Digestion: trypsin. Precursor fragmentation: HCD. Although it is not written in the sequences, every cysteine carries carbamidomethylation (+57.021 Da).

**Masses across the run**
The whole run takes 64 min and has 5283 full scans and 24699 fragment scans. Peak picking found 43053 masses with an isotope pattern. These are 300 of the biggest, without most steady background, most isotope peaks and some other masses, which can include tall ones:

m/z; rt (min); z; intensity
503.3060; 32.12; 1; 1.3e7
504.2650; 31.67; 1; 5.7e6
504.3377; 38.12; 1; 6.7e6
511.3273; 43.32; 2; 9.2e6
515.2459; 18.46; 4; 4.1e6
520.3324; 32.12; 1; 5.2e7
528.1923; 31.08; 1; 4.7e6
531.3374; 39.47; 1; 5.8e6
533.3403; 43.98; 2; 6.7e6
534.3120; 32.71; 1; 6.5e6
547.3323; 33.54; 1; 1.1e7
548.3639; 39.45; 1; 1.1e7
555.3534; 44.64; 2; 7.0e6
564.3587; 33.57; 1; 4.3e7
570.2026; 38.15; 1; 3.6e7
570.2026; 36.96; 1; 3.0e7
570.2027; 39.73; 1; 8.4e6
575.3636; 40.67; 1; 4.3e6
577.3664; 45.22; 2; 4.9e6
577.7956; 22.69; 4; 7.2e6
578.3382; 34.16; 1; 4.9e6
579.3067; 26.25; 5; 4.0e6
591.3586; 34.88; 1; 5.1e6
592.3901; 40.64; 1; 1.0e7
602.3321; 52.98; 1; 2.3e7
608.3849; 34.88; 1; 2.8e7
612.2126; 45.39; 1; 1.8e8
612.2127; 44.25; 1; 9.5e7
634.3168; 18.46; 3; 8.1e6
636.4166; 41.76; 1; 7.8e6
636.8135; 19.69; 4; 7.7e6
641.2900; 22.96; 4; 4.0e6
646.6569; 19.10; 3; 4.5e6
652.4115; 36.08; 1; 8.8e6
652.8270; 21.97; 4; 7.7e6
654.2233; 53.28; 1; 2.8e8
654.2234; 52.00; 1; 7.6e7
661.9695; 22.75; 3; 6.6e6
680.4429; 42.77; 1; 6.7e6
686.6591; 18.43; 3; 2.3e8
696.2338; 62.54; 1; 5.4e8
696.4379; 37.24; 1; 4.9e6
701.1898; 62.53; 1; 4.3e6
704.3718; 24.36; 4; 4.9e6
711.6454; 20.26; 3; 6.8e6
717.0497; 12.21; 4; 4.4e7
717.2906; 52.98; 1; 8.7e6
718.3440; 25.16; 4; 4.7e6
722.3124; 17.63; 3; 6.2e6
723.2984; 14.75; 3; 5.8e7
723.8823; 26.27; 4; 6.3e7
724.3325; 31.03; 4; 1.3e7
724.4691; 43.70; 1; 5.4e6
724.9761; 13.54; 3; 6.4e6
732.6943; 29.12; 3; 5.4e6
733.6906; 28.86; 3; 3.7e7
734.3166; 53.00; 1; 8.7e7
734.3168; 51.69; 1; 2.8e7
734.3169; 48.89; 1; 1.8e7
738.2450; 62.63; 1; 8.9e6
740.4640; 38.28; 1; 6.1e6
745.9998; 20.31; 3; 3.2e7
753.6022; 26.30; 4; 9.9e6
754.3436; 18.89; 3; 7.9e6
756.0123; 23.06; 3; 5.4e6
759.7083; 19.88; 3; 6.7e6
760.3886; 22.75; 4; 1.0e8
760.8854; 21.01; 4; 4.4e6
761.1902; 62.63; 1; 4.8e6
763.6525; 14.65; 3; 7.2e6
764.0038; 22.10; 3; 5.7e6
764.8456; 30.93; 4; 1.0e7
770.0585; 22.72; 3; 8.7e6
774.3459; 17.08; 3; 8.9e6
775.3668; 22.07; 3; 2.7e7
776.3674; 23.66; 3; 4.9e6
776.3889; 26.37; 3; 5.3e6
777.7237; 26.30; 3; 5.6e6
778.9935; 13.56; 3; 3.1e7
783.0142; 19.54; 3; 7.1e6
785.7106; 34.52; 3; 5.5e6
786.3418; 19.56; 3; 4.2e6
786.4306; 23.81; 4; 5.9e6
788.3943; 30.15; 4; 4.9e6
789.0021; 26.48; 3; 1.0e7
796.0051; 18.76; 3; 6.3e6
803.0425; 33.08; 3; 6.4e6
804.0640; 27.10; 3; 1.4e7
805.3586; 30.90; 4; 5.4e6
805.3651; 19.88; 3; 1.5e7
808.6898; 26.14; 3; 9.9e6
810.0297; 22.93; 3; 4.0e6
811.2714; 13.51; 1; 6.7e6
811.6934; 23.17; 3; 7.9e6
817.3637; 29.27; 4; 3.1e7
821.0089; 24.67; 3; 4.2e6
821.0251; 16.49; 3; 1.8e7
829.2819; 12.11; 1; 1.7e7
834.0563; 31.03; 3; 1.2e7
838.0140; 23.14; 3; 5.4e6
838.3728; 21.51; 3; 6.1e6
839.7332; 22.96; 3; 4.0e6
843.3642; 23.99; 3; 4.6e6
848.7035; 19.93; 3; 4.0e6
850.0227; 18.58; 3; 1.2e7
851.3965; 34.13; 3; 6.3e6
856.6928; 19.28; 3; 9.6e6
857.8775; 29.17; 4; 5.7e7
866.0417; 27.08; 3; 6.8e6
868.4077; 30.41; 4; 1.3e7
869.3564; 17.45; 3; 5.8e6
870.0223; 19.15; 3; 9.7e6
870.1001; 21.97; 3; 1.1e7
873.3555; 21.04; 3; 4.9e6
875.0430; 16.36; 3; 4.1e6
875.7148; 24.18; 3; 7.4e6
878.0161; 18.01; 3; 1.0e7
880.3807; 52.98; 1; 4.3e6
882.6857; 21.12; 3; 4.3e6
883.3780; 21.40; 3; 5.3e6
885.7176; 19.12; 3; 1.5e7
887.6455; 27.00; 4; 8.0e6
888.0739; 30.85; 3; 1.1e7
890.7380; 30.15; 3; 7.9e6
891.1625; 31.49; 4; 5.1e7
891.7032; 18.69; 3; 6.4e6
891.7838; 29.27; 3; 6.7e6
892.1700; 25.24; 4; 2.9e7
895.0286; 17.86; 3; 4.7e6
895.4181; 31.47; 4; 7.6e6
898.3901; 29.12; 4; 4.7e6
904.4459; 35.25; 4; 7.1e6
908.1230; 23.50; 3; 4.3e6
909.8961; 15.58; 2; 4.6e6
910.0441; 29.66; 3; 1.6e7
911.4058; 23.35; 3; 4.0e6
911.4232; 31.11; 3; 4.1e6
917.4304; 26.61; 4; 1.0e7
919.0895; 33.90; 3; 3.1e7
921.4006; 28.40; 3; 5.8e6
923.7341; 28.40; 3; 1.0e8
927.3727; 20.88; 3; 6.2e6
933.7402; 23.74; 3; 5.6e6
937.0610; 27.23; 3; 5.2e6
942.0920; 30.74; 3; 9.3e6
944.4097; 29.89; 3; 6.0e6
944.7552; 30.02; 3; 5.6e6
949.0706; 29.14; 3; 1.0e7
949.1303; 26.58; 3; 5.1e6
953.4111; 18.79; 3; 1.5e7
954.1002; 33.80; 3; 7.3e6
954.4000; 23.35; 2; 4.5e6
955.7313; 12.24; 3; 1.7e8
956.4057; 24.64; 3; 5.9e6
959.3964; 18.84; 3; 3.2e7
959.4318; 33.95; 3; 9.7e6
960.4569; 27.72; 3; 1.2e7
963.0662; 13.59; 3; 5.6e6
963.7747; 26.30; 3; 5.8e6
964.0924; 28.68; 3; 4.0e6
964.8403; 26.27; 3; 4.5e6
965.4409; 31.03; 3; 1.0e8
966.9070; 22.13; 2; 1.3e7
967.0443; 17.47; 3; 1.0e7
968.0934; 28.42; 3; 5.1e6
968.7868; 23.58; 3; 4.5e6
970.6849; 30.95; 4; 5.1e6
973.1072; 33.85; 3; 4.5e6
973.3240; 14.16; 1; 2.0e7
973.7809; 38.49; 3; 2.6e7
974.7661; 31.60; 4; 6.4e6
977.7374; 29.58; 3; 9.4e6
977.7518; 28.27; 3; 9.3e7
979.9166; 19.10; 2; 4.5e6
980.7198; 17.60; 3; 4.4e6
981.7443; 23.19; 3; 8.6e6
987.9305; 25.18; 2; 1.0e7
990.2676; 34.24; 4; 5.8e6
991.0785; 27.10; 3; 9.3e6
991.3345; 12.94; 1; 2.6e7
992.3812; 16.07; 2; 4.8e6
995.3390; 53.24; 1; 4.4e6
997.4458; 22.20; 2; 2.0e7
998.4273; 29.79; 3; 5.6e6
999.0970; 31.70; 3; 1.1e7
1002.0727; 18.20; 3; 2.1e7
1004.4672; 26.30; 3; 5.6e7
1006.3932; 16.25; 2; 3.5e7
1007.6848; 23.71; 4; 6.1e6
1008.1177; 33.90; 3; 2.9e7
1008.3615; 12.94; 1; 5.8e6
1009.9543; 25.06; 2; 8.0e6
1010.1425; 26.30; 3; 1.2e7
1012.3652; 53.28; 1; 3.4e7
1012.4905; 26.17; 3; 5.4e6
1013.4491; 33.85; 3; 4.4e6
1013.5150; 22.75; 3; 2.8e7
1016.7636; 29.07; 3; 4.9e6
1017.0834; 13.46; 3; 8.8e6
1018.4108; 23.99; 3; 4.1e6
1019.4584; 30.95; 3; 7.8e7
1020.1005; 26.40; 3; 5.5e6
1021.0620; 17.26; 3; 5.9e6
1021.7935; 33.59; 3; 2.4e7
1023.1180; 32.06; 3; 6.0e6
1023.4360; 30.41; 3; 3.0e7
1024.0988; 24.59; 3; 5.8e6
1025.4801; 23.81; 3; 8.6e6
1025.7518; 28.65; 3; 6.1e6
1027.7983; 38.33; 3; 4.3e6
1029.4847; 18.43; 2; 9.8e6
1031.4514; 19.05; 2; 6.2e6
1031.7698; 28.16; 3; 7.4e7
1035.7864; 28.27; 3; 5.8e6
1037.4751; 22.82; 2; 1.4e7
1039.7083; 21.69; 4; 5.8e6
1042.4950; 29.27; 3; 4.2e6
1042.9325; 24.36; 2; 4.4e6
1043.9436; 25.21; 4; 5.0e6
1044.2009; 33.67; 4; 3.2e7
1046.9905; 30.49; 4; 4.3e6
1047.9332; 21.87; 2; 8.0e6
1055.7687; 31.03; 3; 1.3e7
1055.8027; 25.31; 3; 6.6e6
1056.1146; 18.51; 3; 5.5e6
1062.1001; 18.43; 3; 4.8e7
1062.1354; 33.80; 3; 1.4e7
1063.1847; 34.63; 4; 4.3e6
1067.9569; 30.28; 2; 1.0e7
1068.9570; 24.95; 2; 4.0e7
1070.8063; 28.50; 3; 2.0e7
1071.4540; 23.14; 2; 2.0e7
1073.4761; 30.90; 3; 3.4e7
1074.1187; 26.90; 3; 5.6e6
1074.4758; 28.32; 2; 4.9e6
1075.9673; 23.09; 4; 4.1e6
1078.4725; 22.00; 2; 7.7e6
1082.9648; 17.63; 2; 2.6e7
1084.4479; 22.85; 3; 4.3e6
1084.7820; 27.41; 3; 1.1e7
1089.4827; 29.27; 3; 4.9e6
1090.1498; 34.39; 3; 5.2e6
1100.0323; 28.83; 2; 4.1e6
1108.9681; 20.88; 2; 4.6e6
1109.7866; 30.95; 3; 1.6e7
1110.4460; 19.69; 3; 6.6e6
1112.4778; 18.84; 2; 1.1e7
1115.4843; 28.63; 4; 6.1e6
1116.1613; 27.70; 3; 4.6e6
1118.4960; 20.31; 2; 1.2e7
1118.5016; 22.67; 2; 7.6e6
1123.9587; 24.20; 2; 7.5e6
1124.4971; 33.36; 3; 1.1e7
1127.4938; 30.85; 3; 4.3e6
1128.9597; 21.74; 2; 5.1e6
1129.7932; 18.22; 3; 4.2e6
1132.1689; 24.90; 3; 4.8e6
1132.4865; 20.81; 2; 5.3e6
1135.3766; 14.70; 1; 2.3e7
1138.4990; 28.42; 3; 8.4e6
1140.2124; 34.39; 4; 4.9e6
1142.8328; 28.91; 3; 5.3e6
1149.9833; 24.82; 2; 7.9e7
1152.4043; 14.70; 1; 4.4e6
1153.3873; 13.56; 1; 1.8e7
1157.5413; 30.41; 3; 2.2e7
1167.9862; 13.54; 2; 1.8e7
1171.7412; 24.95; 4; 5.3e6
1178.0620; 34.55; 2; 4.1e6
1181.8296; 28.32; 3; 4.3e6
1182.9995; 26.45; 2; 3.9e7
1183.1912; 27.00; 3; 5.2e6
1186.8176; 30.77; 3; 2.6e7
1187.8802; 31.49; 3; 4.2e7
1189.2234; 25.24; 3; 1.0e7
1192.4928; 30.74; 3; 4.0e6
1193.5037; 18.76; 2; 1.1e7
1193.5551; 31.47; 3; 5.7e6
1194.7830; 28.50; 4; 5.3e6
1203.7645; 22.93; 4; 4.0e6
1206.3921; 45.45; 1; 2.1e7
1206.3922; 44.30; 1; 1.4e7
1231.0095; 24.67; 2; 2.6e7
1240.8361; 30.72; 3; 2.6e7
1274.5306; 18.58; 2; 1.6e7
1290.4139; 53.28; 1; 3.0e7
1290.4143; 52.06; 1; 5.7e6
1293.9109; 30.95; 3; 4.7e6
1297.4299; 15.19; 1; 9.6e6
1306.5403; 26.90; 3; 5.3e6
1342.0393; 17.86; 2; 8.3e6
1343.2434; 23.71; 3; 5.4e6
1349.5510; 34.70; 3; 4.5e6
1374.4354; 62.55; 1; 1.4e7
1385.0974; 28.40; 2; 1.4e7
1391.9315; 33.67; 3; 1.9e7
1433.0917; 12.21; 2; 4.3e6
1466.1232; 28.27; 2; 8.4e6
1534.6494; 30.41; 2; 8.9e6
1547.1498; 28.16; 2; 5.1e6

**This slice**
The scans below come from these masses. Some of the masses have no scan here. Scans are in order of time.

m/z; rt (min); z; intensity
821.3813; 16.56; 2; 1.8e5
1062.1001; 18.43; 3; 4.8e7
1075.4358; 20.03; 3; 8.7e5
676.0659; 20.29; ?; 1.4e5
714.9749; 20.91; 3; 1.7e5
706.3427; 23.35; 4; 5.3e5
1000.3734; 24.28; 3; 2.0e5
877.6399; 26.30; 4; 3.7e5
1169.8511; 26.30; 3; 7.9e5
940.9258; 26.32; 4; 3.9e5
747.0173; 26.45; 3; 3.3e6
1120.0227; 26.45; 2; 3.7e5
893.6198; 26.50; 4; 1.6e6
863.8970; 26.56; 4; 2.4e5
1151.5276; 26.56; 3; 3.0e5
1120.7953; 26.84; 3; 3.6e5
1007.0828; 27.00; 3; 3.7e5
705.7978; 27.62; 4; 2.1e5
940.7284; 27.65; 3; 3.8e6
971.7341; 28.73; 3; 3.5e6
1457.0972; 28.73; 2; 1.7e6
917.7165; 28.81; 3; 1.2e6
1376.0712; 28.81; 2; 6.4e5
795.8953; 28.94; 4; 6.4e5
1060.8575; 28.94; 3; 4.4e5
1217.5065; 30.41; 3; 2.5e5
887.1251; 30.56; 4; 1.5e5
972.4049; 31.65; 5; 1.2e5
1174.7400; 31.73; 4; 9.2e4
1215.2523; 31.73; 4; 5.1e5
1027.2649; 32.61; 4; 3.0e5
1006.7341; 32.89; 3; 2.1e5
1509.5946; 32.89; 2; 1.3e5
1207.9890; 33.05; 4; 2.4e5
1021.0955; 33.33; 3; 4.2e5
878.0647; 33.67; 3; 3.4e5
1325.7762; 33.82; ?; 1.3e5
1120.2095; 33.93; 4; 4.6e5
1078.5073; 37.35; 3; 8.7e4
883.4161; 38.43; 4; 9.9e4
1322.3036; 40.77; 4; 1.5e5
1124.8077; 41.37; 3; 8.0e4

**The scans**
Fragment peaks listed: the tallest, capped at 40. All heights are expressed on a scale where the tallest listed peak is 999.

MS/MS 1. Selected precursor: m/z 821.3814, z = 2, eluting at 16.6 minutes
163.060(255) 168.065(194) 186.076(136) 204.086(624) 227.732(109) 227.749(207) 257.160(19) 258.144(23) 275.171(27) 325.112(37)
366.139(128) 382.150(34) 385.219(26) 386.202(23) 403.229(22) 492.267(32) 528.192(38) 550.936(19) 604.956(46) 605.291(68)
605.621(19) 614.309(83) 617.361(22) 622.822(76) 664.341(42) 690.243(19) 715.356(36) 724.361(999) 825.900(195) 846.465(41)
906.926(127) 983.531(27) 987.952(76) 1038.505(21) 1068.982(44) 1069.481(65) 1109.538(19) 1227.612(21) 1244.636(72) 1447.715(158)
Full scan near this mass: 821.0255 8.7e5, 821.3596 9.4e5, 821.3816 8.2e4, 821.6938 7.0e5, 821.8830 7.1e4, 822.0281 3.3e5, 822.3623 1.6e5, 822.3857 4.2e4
Peak labels:
1038.505	y(12)
1109.538	y(13) +A
Best hit: EGTGSTATSSSSTGGAVGK (confidence 60%)

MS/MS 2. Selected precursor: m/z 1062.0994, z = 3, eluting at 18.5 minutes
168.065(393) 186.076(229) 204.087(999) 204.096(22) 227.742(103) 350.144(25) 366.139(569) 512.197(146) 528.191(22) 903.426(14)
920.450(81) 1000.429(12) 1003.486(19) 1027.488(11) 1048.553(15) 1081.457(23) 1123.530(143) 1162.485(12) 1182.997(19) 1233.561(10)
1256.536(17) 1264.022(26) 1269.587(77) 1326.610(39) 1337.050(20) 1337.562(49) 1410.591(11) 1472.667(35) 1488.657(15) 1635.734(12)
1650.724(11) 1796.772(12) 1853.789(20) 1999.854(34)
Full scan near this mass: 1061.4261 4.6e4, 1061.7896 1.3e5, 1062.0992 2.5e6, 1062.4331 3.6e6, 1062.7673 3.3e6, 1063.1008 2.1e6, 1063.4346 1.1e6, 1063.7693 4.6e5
Peak labels: -
Best hit: no reliable match

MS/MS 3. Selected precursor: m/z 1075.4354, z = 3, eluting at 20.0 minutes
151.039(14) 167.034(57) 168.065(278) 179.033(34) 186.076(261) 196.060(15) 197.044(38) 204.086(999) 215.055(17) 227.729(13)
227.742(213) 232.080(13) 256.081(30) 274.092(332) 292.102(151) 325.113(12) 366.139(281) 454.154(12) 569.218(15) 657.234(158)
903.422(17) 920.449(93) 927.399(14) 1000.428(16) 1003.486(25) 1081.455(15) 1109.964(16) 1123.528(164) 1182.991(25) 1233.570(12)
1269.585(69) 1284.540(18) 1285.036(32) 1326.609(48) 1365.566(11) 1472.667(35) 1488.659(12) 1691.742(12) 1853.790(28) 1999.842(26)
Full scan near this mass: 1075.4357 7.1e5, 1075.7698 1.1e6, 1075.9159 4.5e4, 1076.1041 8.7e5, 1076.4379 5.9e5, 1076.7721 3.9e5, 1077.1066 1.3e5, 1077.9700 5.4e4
Peak labels: -
Best hit: none found

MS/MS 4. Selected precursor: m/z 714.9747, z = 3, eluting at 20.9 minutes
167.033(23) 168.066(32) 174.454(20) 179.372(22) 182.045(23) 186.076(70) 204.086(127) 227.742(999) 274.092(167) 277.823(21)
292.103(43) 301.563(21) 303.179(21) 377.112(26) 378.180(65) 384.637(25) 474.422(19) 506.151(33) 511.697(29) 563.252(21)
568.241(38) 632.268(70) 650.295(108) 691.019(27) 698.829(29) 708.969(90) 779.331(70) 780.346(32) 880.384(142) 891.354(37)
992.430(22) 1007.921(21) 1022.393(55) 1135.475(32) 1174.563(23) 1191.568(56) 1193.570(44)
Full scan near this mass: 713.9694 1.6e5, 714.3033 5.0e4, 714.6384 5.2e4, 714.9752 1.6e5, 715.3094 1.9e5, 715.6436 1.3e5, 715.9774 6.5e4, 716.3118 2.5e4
Peak labels:
378.180	y(3) +CAK
650.295	y(6) +GSQ
779.331	y(7) +E
880.384	y(8) +T
377.112	b(3) +CSE
506.151	b(4) +E
891.354	b(7) +KQE
1022.393	b(8) +M
511.697	b(8)^2+
1135.475	b(9) +L
568.241	b(9)^2+
632.268	b(10)^2+ +Q
708.969	p-H2O^3+
Best hit: CSEEKQEMLQTEGSQCAK (confidence 99%)

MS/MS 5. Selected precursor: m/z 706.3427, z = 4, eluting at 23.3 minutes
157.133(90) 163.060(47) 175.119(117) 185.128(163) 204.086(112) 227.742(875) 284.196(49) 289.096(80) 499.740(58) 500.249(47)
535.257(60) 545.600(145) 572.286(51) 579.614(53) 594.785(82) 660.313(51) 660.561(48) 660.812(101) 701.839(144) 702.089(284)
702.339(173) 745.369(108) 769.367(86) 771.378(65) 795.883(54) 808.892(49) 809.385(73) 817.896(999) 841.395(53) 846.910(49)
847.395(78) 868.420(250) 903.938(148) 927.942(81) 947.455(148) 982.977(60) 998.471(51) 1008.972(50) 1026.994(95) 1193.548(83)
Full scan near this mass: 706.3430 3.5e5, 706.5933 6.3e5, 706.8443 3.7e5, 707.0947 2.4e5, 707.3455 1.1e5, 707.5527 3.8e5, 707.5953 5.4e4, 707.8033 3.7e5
Peak labels:
175.119	y(1) +R
1193.548	y(11)
769.367	y(14)^2+ +TSR
817.896	y(15)^2+ +P
545.600	y(15)^3+
868.420	y(16)^2+ +T
903.938	y(17)^2+ +A
947.455	y(18)^2+ +S
982.977	y(19)^2+ +A
660.313	y(25)^4+
185.128	b(2) +LA
284.196	b(3) +V
572.286	b(5) +CQ
771.378	b(7) +QA
808.892	y(15)-H2O^2+
809.385	y(15)-NH3^2+
998.471	b(10)-H2O
157.133	a(2)
701.839	p-H2O^4+
702.089	p-NH3^4+
289.096	internal-CQ
660.561	y(25)^4+ isotope
660.812	y(25)^4+ 2nd isotope
702.339	p-NH3^4+ isotope
Best hit: LAVCQQASASATPTSRPYSTGSTSTHR (confidence 99%)

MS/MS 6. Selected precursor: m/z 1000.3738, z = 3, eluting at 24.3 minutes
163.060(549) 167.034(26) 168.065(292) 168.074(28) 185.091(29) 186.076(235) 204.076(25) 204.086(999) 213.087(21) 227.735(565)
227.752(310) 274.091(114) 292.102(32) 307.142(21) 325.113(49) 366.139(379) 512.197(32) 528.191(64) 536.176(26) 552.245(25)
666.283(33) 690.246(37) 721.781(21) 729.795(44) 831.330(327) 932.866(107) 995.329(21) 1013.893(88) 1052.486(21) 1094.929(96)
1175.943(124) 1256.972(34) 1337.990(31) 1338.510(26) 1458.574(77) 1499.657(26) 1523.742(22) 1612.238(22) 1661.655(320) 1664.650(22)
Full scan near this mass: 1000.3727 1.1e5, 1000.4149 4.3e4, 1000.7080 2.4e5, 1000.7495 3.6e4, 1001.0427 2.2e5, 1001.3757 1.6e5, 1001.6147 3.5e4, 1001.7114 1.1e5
Peak labels:
307.142	y(2) +CK
552.245	y(5) +GST
666.283	y(6) +N
213.087	b(2) +DP
536.176	b(4) +YC
185.091	a(2)
168.065	HexNAc-2H2O oxonium
186.076	HexNAc-H2O oxonium
204.086	HexNAc oxonium
366.139	HexHexNAc oxonium
528.191	Hex2HexNAc oxonium
729.795	Y0^2+
831.330	Y1^2+
932.866	Y2^2+
1013.893	Y3^2+
1094.929	Y4^2+
1175.943	Y5^2+
1458.574	Y0
1661.655	Y1
Best hit: DPYCAWNGSTCK with an N-glycan of about 1541 Da, composition not settled (confidence 90%)

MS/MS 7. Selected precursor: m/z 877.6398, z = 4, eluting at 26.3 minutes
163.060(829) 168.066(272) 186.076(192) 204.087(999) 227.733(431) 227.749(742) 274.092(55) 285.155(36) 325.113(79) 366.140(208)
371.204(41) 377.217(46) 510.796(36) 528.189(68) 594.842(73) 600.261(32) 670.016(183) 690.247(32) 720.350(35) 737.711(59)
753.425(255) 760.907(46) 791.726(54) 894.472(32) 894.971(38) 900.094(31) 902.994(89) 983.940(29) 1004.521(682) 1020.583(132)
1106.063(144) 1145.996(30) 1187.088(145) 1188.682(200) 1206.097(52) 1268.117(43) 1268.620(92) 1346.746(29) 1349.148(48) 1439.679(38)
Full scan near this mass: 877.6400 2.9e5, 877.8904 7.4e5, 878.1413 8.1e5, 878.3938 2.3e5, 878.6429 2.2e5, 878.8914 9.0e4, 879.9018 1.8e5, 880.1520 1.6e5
Peak labels:
371.204	y(3) +HSK
753.425	y(7)
377.217	y(7)^2+
1020.583	y(10) +PAV
510.796	y(10)^2+
1188.682	y(12) +PA
594.842	y(12)^2+
1346.746	y(14) +SA
760.907	y(16)^2+ +SS
285.155	b(3) +GNL
600.261	b(7)-NH3
168.066	HexNAc-2H2O oxonium
186.076	HexNAc-H2O oxonium
204.087	HexNAc oxonium
366.140	HexHexNAc oxonium
528.189	Hex2HexNAc oxonium
670.016	Y1^3+
737.711	Y2^3+
791.726	Y3^3+
1004.521	Y1^2+
1106.063	Y2^2+
1187.088	Y3^2+
1268.117	Y4^2+
1349.148	Y5^2+
1268.620	Y4^2+ isotope
Best hit: GN[Glycan:HexNAc2Hex8]LSSSAPAPAVPTALHSK (confidence 90%)

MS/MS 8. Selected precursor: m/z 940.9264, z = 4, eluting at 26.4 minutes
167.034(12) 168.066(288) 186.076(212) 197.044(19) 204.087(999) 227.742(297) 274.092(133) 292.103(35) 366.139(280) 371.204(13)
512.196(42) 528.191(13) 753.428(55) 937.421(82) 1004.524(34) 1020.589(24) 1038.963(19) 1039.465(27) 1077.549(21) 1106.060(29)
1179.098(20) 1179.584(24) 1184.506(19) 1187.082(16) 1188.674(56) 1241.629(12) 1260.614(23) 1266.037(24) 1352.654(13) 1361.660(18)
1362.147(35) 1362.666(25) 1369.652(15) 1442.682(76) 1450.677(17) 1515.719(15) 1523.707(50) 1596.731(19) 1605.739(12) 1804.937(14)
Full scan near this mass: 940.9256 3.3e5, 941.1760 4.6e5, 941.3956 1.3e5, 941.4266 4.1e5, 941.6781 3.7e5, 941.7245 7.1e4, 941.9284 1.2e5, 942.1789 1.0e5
Peak labels:
371.204	y(3) +HSK
753.428	y(7)
1020.589	y(10) +PAV
1188.674	y(12) +PA
168.066	HexNAc-2H2O oxonium
186.076	HexNAc-H2O oxonium
204.087	HexNAc oxonium
366.139	HexHexNAc oxonium
512.196	HexHexNAcFuc oxonium
528.191	Hex2HexNAc oxonium
1004.524	Y1^2+
1077.549	Y1+Fuc^2+
1106.060	Y2^2+
1179.098	Y2+Fuc^2+
1187.082	Y3^2+
1804.937	Y0
Best hit: GNLSSSAPAPAVPTALHSK plus an N-glycan near 1956 Da; its composition is open (confidence 90%)

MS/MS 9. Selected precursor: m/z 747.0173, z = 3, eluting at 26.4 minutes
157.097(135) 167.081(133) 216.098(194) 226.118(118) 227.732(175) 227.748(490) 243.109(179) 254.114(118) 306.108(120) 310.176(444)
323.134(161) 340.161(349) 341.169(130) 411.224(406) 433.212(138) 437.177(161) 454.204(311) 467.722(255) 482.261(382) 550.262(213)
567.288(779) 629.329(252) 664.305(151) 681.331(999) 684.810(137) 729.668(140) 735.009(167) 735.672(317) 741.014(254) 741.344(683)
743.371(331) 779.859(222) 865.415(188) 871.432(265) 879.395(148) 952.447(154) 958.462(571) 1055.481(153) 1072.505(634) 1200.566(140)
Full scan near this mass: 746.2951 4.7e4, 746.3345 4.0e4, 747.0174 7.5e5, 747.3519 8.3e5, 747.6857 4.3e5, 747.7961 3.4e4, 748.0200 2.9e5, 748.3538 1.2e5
Peak labels:
310.176	y(2) +YK
411.224	y(3) +T
482.261	y(4) +A
629.329	y(5) +F
743.371	y(6) +N
871.432	y(7) +Q
958.462	y(8) +S
1072.505	y(9) +N
1200.566	y(10) +Q
779.859	y(14)^2+
340.161	b(3) +NPQ
454.204	b(4) +N
567.288	b(5) +I
681.331	b(6) +N
865.415	b(8) +PS
952.447	b(9) +S
1055.481	y(9)-NH3
323.134	b(3)-NH3
437.177	b(4)-NH3
550.262	b(5)-NH3
664.305	b(6)-NH3
741.014	p-H2O^3+
741.344	p-NH3^3+
216.098	internal-SQ
226.118	internal-PQ
243.109	internal-QN
Best hit: NPQNINPSSSQNSQNFATYK (confidence 98%)

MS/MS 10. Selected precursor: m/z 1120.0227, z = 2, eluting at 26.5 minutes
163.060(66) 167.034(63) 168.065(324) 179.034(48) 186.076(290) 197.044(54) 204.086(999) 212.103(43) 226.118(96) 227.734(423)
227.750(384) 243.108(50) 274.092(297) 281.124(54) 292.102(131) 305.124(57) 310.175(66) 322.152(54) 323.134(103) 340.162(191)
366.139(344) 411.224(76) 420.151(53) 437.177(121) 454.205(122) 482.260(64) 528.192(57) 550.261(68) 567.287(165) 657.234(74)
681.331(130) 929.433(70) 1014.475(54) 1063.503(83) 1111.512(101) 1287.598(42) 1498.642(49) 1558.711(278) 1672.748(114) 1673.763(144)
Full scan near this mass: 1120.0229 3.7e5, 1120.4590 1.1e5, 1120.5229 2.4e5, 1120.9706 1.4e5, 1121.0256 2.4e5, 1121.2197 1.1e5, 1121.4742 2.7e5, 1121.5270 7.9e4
The same neutral mass as scan 9, at another charge and at about the same time. Shared peaks include that scan's b(3), b(4), b(5), b(6), y(2), y(3) and y(4).
Peak labels:
310.175	y(2) +YK
411.224	y(3) +T
482.260	y(4) +A
1287.598	y(11)
1558.711	y(14) +PSS
1672.748	y(15) +N
1014.475	y(18)^2+ +QNI
212.103	b(2) +NP
340.162	b(3) +Q
454.205	b(4) +N
567.287	b(5) +I
681.331	b(6) +N
322.152	b(3)-H2O
323.134	b(3)-NH3
437.177	b(4)-NH3
550.261	b(5)-NH3
1111.512	p-NH3^2+
1673.763	y(15) isotope
Best hit: NPQNINPSSSQNSQNFATYK (confidence 90%)

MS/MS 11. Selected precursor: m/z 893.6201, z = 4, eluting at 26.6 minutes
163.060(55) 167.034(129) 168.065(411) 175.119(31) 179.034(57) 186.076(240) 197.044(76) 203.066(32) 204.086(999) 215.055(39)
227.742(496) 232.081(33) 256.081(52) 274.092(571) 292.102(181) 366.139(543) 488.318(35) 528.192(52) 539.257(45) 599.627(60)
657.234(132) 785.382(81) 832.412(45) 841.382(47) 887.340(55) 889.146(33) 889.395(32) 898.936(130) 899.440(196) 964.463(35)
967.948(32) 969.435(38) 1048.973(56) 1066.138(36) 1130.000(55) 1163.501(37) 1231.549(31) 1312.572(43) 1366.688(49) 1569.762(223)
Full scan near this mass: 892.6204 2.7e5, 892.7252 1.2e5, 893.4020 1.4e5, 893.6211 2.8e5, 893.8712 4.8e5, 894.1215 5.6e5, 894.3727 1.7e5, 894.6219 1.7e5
Peak labels:
175.119	y(1) +R
539.257	y(5)
841.382	y(8) +SSQ
969.435	y(9) +Q
Best hit: QGGYSSQSN[Deamidated]YSSPGSSQSYSGPASSYQSSQGGYSR (confidence 25%) / QGGYSSQSNYSSPGSSQ[Deamidated]SYSGPASSYQSSQGGYSR (confidence 20%) / QGGYSSQ[Deamidated]SNYSSPGSSQSYSGPASSYQSSQGGYSR (confidence 5%)

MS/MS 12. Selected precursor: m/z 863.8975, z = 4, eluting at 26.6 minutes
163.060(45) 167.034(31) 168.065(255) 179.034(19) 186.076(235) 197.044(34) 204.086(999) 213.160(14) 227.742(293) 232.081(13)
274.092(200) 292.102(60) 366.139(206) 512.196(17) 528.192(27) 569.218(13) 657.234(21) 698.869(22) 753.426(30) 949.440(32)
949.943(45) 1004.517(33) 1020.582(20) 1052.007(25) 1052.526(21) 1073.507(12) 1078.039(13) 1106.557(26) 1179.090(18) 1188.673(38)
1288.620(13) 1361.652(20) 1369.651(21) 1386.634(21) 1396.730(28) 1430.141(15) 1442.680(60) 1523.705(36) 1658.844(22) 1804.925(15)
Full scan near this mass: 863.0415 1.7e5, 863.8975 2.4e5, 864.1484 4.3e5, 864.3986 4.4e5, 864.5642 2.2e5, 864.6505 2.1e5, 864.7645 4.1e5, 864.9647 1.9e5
Peak labels:
753.426	y(7)
1020.582	y(10) +PAV
1188.673	y(12) +PA
1052.526	b(12)
1658.844	b(18)
168.065	HexNAc-2H2O oxonium
186.076	HexNAc-H2O oxonium
204.086	HexNAc oxonium
366.139	HexHexNAc oxonium
512.196	HexHexNAcFuc oxonium
528.192	Hex2HexNAc oxonium
1004.517	Y1^2+
1179.090	Y2+Fuc^2+
Best hit: GNLSSSAPAPAVPTALHSK with an N-glycan of about 1648 Da, composition not settled (confidence 90%)

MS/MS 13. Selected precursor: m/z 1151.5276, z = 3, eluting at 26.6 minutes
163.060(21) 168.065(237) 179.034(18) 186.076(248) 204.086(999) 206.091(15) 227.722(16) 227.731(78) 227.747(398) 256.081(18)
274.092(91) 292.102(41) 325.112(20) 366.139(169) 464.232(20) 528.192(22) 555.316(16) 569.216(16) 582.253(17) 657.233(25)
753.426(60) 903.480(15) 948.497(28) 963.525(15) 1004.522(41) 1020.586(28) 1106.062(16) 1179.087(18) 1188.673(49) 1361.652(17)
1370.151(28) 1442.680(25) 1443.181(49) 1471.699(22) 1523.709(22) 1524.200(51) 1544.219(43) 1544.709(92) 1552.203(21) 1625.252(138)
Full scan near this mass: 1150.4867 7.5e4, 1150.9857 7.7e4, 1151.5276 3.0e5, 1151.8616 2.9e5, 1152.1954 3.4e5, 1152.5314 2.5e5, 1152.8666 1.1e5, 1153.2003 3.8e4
Peak labels:
555.316	y(5)
753.426	y(7) +PT
1020.586	y(10) +PAV
1188.673	y(12) +PA
168.065	HexNAc-2H2O oxonium
186.076	HexNAc-H2O oxonium
204.086	HexNAc oxonium
366.139	HexHexNAc oxonium
528.192	Hex2HexNAc oxonium
1004.522	Y1^2+
1106.062	Y2^2+
1179.087	Y2+Fuc^2+
Best hit: GNLSSSAPAPAVPTALHSK with an N-glycan of about 1648 Da, composition not settled (confidence 90%)

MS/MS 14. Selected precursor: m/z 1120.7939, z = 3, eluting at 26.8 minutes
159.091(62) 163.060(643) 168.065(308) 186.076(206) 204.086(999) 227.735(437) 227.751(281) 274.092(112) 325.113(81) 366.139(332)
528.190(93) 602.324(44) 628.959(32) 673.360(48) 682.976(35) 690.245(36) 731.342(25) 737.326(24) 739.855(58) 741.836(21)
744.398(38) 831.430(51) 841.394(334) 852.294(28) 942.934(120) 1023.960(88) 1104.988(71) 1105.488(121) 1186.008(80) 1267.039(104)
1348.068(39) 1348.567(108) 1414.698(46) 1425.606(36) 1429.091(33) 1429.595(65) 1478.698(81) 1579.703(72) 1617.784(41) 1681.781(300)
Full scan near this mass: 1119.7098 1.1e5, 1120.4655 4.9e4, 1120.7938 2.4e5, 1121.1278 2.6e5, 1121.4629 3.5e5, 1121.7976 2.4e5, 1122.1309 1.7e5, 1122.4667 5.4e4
Peak labels:
602.324	y(5)
673.360	y(6) +A
744.398	y(7) +A
831.430	y(8) +S
168.065	HexNAc-2H2O oxonium
186.076	HexNAc-H2O oxonium
204.086	HexNAc oxonium
274.092	NeuAc-H2O oxonium
366.139	HexHexNAc oxonium
528.190	Hex2HexNAc oxonium
628.959	Y2^3+
682.976	Y3^3+
739.855	Y0^2+
841.394	Y1^2+
942.934	Y2^2+
1023.960	Y3^2+
1104.988	Y4^2+
1186.008	Y5^2+
1478.698	Y0
1681.781	Y1
159.091	immonium W
1105.488	Y4^2+ isotope
Best hit: SLWNM[Oxidation]SAANNNIK carrying about 1882 Da of N-glycan of unsettled composition (confidence 90%)

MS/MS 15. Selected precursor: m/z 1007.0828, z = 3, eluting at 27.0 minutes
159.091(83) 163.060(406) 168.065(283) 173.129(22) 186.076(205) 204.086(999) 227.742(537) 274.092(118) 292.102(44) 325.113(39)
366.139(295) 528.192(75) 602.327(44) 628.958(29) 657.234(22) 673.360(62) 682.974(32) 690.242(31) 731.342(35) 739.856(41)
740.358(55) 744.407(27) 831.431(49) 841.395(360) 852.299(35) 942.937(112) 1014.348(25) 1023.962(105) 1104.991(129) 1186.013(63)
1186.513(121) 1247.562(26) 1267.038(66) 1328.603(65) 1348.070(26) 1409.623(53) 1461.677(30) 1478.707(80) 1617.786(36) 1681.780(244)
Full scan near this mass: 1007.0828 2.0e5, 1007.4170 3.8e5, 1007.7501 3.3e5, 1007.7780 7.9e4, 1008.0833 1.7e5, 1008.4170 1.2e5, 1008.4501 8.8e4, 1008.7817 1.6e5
Peak labels:
602.327	y(5)
673.360	y(6) +A
744.407	y(7) +A
831.431	y(8) +S
173.129	a(2)
168.065	HexNAc-2H2O oxonium
186.076	HexNAc-H2O oxonium
204.086	HexNAc oxonium
366.139	HexHexNAc oxonium
528.192	Hex2HexNAc oxonium
628.958	Y2^3+
682.974	Y3^3+
739.856	Y0^2+
841.395	Y1^2+
942.937	Y2^2+
1023.962	Y3^2+
1104.991	Y4^2+
1186.013	Y5^2+
1478.707	Y0
1681.780	Y1
159.091	immonium W
740.358	Y0^2+ isotope
1186.513	Y5^2+ isotope
Best hit: SLWNM[Oxidation]SAANNNIK with an N-glycan of about 1541 Da, composition not settled (confidence 90%)

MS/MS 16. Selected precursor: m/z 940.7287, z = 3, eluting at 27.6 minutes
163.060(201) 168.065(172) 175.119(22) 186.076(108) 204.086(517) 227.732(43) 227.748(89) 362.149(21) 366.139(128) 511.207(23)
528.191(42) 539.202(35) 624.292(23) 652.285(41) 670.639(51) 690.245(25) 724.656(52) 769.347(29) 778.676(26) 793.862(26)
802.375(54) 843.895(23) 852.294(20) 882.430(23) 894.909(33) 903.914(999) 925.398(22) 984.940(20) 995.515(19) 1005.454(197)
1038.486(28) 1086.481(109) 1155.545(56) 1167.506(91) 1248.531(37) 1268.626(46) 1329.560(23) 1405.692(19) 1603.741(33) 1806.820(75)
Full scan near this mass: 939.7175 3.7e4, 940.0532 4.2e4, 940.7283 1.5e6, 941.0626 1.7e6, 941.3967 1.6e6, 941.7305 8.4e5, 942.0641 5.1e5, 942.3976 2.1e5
Peak labels:
175.119	y(1) +R
539.202	b(5)
652.285	b(6) +L
925.398	b(8) +CL
1038.486	b(9) +I
511.207	a(5)
624.292	a(6)
168.065	HexNAc-2H2O oxonium
186.076	HexNAc-H2O oxonium
204.086	HexNAc oxonium
366.139	HexHexNAc oxonium
528.191	Hex2HexNAc oxonium
670.639	Y2^3+
724.656	Y3^3+
778.676	Y4^3+
802.375	Y0^2+
903.914	Y1^2+
1005.454	Y2^2+
1086.481	Y3^2+
1167.506	Y4^2+
1248.531	Y5^2+
1603.741	Y0
1806.820	Y1
Best hit: GPCSHLCLINYN[Glycan:HexNAc2Hex5]R (confidence 90%)

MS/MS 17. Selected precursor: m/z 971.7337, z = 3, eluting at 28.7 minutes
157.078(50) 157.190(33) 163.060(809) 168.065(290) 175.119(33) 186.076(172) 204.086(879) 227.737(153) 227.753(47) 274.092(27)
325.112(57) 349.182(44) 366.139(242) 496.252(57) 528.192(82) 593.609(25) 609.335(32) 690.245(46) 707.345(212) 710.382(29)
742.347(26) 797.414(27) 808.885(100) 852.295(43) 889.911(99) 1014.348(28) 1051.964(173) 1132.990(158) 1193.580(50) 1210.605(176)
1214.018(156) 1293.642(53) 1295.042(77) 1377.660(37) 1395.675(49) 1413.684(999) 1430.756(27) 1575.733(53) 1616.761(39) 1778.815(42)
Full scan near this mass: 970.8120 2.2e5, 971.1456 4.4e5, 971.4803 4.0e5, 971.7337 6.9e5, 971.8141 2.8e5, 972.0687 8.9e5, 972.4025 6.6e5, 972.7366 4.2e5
Peak labels:
175.119	y(1) +R
349.182	y(3) +SS
496.252	y(4) +F
609.335	y(5) +L
710.382	y(6) +T
797.414	y(7) +S
168.065	HexNAc-2H2O oxonium
186.076	HexNAc-H2O oxonium
204.086	HexNAc oxonium
366.139	HexHexNAc oxonium
528.192	Hex2HexNAc oxonium
593.609	Y3^3+
707.345	Y1^2+
808.885	Y2^2+
889.911	Y3^2+
1051.964	Y5^2+
1210.605	Y0
1413.684	Y1
1616.761	Y2
1778.815	Y3
Best hit: GELN[Glycan:HexNAc2Hex8]STLFSSR (confidence 90%)

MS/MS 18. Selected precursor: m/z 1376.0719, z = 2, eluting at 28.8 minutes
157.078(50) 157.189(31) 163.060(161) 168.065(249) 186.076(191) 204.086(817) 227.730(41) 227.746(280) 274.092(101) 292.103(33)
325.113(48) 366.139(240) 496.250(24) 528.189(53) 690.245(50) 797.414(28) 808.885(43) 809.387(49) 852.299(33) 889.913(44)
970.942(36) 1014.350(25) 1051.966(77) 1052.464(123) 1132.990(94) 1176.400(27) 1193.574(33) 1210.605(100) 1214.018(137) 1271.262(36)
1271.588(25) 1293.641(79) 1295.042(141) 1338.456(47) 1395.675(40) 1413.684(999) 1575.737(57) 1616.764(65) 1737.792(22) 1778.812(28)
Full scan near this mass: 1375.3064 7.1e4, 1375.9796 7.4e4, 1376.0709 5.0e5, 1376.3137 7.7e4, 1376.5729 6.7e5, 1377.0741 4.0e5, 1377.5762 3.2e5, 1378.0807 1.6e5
Peak labels:
496.250	y(4)
797.414	y(7) +STL
168.065	HexNAc-2H2O oxonium
186.076	HexNAc-H2O oxonium
204.086	HexNAc oxonium
366.139	HexHexNAc oxonium
528.189	Hex2HexNAc oxonium
808.885	Y2^2+
889.913	Y3^2+
970.942	Y4^2+
1051.966	Y5^2+
1210.605	Y0
1413.684	Y1
1616.764	Y2
1778.812	Y3
809.387	Y2^2+ isotope
1052.464	Y5^2+ isotope
Best hit: GELNSTLFSSR plus an N-glycan near 1541 Da; its composition is open (confidence 90%)

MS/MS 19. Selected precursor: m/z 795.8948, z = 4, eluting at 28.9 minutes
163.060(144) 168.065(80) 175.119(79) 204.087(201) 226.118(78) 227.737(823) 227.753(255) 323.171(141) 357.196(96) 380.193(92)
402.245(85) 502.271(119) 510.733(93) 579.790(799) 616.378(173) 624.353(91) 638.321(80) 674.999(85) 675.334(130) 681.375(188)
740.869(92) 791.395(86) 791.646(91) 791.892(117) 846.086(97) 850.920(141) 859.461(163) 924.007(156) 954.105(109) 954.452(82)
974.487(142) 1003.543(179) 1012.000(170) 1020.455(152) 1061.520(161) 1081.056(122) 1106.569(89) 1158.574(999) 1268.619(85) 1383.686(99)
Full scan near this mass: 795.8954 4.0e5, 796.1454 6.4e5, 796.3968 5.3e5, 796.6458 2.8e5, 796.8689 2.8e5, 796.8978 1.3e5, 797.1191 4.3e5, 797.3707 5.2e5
Peak labels:
175.119	y(1) +R
402.245	y(3) +VQ
616.378	y(5) +TL
859.461	y(7) +QD
974.487	y(8) +D
1061.520	y(9) +S
1158.574	y(10) +P
579.790	y(10)^2+
1383.686	y(12) +PQ
740.869	y(13)^2+ +P
1081.056	y(20)^2+
1020.455	b(12)
850.920	b(19)^2+
1012.000	b(22)^2+ +PPQ
1268.619	y(11)-H2O
791.395	p-H2O^4+
226.118	internal-PQ
323.171	internal-PPQ
357.196	internal-PMK
380.193	internal-GPPQ
624.353	internal-PMKPAV
791.646	p-H2O^4+ isotope
791.892	p-H2O^4+ 2nd isotope
Best hit: ISNSASSSGTGAPMKPAVGPPQPSDQDTLVQR (confidence 90%)

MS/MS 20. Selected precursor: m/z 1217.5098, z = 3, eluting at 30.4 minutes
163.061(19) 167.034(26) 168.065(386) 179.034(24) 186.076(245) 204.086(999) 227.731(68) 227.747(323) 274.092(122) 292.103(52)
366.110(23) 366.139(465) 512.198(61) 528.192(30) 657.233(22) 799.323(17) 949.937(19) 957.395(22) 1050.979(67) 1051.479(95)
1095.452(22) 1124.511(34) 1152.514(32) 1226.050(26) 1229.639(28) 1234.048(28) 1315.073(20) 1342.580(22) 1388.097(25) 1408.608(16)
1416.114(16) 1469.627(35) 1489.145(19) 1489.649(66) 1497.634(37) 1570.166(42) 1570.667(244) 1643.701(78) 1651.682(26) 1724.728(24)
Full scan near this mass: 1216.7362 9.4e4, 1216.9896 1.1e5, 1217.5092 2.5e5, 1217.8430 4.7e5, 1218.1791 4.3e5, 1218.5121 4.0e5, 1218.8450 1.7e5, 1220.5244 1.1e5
Peak labels: -
Best hit: unassigned

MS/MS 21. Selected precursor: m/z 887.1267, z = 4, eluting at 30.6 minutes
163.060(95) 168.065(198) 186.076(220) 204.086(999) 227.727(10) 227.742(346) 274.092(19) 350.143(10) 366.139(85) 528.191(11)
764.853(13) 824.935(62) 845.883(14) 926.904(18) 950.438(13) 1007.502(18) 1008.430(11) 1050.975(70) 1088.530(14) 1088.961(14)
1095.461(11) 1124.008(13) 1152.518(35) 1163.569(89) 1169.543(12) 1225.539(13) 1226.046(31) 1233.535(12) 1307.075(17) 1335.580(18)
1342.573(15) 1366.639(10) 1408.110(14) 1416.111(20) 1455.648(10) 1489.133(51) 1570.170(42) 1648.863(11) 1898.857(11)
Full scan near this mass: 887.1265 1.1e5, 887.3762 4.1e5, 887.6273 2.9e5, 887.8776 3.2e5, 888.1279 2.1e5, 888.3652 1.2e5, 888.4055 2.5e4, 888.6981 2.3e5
Peak labels: -
Best hit: no reliable match

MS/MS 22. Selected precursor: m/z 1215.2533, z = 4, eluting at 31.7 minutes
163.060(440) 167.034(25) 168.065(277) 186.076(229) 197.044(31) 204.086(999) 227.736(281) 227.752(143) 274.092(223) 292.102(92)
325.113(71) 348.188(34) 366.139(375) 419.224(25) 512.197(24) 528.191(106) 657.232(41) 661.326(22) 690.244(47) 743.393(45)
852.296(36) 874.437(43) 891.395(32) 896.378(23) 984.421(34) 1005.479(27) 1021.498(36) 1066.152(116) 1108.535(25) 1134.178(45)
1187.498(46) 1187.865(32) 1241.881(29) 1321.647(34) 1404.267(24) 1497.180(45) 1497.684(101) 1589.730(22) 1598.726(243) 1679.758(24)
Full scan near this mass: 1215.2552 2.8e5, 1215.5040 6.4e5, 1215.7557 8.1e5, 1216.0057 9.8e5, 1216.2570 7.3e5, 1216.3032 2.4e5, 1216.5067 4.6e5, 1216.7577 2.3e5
Peak labels:
348.188	y(3) +SNK
419.224	y(4) +A
984.421	y(8)
743.393	b(7)
874.437	b(8) +M
1021.498	b(9) +F
1108.535	b(10) +S
1321.647	b(12) +NV
661.326	b(12)^2+
1005.479	b(19)^2+
168.065	HexNAc-2H2O oxonium
186.076	HexNAc-H2O oxonium
204.086	HexNAc oxonium
366.139	HexHexNAc oxonium
528.191	Hex2HexNAc oxonium
1066.152	Y1^3+
1187.865	Y3^3+
1241.881	Y4^3+
1497.180	Y0^2+
1598.726	Y1^2+
1497.684	Y0^2+ isotope
Best hit: KIDGDTIMFSNVQESSSAVYQCNASNK, glycosylated (about 1865 Da of glycan, composition uncertain) (confidence 90%)

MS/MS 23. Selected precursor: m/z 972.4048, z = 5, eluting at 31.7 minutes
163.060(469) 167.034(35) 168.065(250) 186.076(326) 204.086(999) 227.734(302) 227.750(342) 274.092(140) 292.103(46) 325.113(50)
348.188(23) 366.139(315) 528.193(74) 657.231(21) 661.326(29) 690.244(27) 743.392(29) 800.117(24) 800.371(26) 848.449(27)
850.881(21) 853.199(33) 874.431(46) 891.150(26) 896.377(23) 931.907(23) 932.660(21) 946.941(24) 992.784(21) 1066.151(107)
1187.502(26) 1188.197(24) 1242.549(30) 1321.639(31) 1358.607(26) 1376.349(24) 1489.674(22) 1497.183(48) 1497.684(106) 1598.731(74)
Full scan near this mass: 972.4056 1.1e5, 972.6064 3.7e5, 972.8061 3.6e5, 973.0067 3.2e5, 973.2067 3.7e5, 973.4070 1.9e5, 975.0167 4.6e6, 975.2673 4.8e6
Peak labels: -
Best hit: no peptide assigned

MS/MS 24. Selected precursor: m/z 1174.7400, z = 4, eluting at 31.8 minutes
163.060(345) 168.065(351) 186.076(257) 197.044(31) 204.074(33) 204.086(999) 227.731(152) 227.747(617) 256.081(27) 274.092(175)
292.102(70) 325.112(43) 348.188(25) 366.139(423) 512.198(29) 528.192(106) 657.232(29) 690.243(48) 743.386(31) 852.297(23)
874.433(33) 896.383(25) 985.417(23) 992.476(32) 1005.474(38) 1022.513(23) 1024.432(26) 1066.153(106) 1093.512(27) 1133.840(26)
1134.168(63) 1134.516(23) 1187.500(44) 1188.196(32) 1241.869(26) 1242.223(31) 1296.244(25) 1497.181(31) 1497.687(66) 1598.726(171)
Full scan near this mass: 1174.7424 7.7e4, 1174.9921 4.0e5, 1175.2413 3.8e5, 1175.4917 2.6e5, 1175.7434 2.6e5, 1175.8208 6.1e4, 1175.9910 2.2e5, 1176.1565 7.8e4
Peak labels: -
Best hit: no reliable match

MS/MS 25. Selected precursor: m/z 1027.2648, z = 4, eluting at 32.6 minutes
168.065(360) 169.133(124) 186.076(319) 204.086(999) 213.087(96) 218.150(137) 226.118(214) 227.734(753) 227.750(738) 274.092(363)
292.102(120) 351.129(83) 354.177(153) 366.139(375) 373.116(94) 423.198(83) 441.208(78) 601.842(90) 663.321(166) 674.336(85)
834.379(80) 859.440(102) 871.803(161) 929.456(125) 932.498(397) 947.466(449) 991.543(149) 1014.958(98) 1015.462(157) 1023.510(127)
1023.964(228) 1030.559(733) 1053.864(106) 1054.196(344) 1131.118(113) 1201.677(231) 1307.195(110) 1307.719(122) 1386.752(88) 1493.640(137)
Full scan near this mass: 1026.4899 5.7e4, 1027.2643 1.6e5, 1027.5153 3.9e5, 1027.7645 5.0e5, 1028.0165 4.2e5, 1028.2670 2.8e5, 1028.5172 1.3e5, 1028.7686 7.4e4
Peak labels:
218.150	y(2) +AK
991.543	y(10)
1201.677	y(12) +PI
1386.752	y(14) +GQ
932.498	y(19)^2+
1030.559	y(21)^2+ +PV
1307.195	y(26)^2+
871.803	y(26)^3+
1053.864	y(31)^3+
834.379	b(8)
947.466	b(9) +L
1493.640	b(14)
1023.964	b(19)^2+
929.456	b(9)-H2O
1014.958	b(19)-H2O^2+
354.177	internal-PQQ
373.116	internal-PDC
441.208	internal-SPQQ
1015.462	b(19)-H2O^2+ isotope
1054.196	y(31)^3+ isotope
Best hit: SSVKDETSLPDCSSPQQSIPVPGHSVGQPISTGSQTLVAK (confidence 60%)

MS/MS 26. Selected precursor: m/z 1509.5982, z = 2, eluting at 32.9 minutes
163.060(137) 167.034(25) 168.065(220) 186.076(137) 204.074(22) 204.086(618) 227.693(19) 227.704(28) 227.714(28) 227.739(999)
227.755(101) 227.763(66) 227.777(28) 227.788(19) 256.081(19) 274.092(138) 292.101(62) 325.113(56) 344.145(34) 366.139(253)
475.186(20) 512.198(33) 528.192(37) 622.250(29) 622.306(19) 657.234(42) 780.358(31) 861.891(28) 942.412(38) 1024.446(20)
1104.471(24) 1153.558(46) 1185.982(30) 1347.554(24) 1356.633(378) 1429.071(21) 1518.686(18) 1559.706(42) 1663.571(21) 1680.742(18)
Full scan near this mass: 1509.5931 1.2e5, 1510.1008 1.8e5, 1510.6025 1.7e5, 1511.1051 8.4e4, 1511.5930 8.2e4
Peak labels:
344.145	b(3) +DLD
475.186	b(4) +M
622.250	b(5) +F
168.065	HexNAc-2H2O oxonium
186.076	HexNAc-H2O oxonium
204.086	HexNAc oxonium
366.139	HexHexNAc oxonium
528.192	Hex2HexNAc oxonium
780.358	Y2^2+
942.412	Y4^2+
1153.558	Y0
1356.633	Y1
1559.706	Y2
Best hit: DLDMFINASK carrying about 1865 Da of N-glycan of unsettled composition (confidence 90%)

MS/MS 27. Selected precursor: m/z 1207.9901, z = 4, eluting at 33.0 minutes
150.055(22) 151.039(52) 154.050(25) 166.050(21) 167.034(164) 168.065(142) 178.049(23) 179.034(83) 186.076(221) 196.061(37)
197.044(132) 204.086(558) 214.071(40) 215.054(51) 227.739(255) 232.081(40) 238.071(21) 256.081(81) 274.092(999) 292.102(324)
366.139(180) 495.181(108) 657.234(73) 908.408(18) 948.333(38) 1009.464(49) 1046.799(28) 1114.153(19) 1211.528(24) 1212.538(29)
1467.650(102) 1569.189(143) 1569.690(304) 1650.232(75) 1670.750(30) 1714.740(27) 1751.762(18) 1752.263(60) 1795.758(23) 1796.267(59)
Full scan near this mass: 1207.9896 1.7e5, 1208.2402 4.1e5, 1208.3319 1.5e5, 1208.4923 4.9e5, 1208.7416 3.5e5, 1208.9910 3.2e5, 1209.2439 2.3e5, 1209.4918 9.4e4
Peak labels: -
Best hit: unassigned

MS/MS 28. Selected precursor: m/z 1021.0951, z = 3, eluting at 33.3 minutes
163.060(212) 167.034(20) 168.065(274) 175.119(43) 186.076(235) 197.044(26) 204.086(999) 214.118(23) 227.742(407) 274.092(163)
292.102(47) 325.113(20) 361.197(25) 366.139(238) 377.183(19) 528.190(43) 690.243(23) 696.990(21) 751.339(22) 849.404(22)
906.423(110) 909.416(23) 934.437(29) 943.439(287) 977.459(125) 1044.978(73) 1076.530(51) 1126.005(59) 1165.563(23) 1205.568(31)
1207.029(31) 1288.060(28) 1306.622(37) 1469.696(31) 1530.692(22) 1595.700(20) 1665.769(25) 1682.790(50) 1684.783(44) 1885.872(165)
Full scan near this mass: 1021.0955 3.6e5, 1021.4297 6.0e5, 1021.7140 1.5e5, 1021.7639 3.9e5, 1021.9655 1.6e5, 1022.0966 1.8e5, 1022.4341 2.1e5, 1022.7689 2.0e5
Peak labels:
175.119	y(1) +R
361.197	y(2) +W
849.404	y(6)
906.423	y(7) +G
977.459	y(8) +A
1076.530	y(9) +V
1205.568	y(10) +E
1306.622	y(11) +T
1469.696	y(12) +Y
214.118	b(2) +VN
377.183	b(3) +Y
168.065	HexNAc-2H2O oxonium
186.076	HexNAc-H2O oxonium
204.086	HexNAc oxonium
366.139	HexHexNAc oxonium
528.190	Hex2HexNAc oxonium
696.990	Y2^3+
943.439	Y1^2+
1044.978	Y2^2+
1126.005	Y3^2+
1207.029	Y4^2+
1288.060	Y5^2+
1682.790	Y0
1885.872	Y1
Best hit: VNYTEVAGTCNLWR carrying about 1378 Da of N-glycan of unsettled composition (confidence 90%)

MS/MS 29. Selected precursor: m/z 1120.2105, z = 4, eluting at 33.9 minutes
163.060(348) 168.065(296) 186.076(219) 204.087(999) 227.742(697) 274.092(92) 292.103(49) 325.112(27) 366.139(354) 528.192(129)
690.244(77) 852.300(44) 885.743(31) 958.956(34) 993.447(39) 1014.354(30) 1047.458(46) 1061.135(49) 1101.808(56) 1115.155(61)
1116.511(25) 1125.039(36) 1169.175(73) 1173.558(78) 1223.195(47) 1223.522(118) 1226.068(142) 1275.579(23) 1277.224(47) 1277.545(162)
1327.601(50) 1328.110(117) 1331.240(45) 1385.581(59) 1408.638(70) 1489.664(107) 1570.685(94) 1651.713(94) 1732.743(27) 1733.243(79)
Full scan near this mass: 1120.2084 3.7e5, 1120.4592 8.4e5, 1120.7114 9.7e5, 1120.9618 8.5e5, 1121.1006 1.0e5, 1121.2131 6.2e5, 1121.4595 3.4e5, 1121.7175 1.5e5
Peak labels: -
Best hit: not identified

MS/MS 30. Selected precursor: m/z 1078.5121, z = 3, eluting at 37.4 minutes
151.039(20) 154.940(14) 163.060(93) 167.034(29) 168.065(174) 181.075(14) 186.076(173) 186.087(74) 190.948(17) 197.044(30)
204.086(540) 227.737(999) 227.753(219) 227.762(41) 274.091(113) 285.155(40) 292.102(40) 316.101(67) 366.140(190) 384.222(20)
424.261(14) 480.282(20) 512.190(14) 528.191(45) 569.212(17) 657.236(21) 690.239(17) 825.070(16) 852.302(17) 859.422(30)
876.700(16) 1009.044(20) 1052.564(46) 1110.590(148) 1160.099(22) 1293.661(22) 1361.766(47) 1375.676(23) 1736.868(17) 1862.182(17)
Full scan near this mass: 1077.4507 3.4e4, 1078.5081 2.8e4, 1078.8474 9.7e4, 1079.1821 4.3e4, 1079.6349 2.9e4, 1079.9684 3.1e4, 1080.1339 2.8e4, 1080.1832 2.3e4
Peak labels:
480.282	y(4)
186.087	b(2) +GQ
285.155	b(3) +V
384.222	b(4) +V
859.422	b(9)
168.065	HexNAc-2H2O oxonium
186.076	HexNAc-H2O oxonium
204.086	HexNAc oxonium
366.140	HexHexNAc oxonium
528.191	Hex2HexNAc oxonium
1009.044	Y0^2+
1110.590	Y1^2+
Best hit: GQVVTTDGTPLVGVNVSFVK with an N-glycan of about 1216 Da, composition not settled (confidence 90%)

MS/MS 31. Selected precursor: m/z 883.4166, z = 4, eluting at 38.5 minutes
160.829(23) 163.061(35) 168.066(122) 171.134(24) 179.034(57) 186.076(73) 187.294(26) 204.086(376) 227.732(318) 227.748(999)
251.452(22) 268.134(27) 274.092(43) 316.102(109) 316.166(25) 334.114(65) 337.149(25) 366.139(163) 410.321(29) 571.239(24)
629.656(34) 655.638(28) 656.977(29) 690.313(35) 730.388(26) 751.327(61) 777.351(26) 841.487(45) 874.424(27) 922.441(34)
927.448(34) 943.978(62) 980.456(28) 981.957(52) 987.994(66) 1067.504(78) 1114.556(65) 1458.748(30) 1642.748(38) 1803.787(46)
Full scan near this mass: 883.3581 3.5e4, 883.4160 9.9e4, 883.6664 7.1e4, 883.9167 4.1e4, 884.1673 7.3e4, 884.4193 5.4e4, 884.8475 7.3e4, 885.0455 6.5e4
Peak labels:
841.487	y(8)
1458.748	y(15)
943.978	y(19)^2+
629.656	y(19)^3+
1067.504	y(21)^2+ +CS
927.448	y(27)^3+
751.327	b(7)
Best hit: SGSEYNLPAFMSLCSPTETPSGSSTTPSSGRPLK (confidence 60%)

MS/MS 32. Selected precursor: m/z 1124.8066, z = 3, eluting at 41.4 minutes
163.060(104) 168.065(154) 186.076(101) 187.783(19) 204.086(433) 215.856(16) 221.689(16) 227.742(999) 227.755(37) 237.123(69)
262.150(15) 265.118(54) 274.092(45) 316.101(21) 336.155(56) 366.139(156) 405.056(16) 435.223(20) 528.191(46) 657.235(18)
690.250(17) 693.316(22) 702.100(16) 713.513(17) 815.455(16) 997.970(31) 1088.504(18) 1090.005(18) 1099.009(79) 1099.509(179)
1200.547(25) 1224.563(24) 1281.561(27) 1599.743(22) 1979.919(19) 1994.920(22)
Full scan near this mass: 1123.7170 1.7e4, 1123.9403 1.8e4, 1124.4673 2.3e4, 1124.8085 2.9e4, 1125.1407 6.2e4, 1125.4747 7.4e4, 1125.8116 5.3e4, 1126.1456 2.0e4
Peak labels:
262.150	y(2) +SR
265.118	b(2) +TY
336.155	b(3) +A
435.223	b(4) +V
1088.504	b(9)
237.123	a(2)
168.065	HexNAc-2H2O oxonium
186.076	HexNAc-H2O oxonium
204.086	HexNAc oxonium
366.139	HexHexNAc oxonium
528.191	Hex2HexNAc oxonium
1099.009	Y1^2+
1200.547	Y2^2+
1281.561	Y3^2+
1099.509	Y1^2+ isotope
Best hit: TYAVYDLFDTAMIN[Glycan:HexNAc2Hex6]NSR (confidence 90%)

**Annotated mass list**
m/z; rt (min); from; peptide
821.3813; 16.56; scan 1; EGTGSTATSSSSTGGAVGK (uncertain)
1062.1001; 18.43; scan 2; no label
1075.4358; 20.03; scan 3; no label
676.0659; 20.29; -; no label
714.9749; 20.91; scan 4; CSEEKQEMLQTEGSQCAK
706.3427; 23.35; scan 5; LAVCQQASASATPTSRPYSTGSTSTHR
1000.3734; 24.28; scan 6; DPYCAWNGSTCK carrying about 1541 Da of N-glycan of unsettled composition
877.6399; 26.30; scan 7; GN[Glycan:HexNAc2Hex8]LSSSAPAPAVPTALHSK
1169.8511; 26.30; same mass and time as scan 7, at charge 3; GN[Glycan:HexNAc2Hex8]LSSSAPAPAVPTALHSK
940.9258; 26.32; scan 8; GNLSSSAPAPAVPTALHSK carrying about 1956 Da of N-glycan of unsettled composition
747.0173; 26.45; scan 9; NPQNINPSSSQNSQNFATYK
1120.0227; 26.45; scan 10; NPQNINPSSSQNSQNFATYK
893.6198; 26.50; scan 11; QGGYSSQSN[Deamidated]YSSPGSSQSYSGPASSYQSSQGGYSR (only a guess)
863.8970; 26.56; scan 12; GNLSSSAPAPAVPTALHSK, glycosylated (about 1648 Da of glycan, composition uncertain)
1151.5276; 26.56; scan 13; GNLSSSAPAPAVPTALHSK carrying about 1648 Da of N-glycan of unsettled composition
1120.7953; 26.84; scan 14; SLWNM[Oxidation]SAANNNIK plus an N-glycan near 1882 Da; its composition is open
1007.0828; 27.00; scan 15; SLWNM[Oxidation]SAANNNIK plus an N-glycan near 1541 Da; its composition is open
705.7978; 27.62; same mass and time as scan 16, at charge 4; GPCSHLCLINYN[Glycan:HexNAc2Hex5]R
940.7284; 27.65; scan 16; GPCSHLCLINYN[Glycan:HexNAc2Hex5]R
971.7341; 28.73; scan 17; GELN[Glycan:HexNAc2Hex8]STLFSSR
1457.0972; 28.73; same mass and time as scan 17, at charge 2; GELN[Glycan:HexNAc2Hex8]STLFSSR
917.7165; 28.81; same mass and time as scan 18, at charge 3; GELNSTLFSSR, glycosylated (about 1541 Da of glycan, composition uncertain)
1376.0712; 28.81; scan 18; GELNSTLFSSR plus an N-glycan near 1541 Da; its composition is open
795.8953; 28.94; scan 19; ISNSASSSGTGAPMKPAVGPPQPSDQDTLVQR
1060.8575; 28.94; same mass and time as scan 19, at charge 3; ISNSASSSGTGAPMKPAVGPPQPSDQDTLVQR
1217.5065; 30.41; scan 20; no label
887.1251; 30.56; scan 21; no label
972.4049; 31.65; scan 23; no label
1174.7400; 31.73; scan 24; no label
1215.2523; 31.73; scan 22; KIDGDTIMFSNVQESSSAVYQCNASNK, glycosylated (about 1865 Da of glycan, composition uncertain)
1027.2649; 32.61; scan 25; SSVKDETSLPDCSSPQQSIPVPGHSVGQPISTGSQTLVAK (uncertain)
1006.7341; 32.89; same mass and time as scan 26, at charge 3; DLDMFINASK, glycosylated (about 1865 Da of glycan, composition uncertain)
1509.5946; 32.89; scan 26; DLDMFINASK, glycosylated (about 1865 Da of glycan, composition uncertain)
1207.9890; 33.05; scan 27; no label
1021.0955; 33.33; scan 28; VNYTEVAGTCNLWR, glycosylated (about 1378 Da of glycan, composition uncertain)
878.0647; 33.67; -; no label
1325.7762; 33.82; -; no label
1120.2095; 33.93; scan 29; no label
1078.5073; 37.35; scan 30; GQVVTTDGTPLVGVNVSFVK with an N-glycan of about 1216 Da, composition not settled
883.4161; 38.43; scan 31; SGSEYNLPAFMSLCSPTETPSGSSTTPSSGRPLK (uncertain)
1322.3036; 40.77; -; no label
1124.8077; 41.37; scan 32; TYAVYDLFDTAMIN[Glycan:HexNAc2Hex6]NSR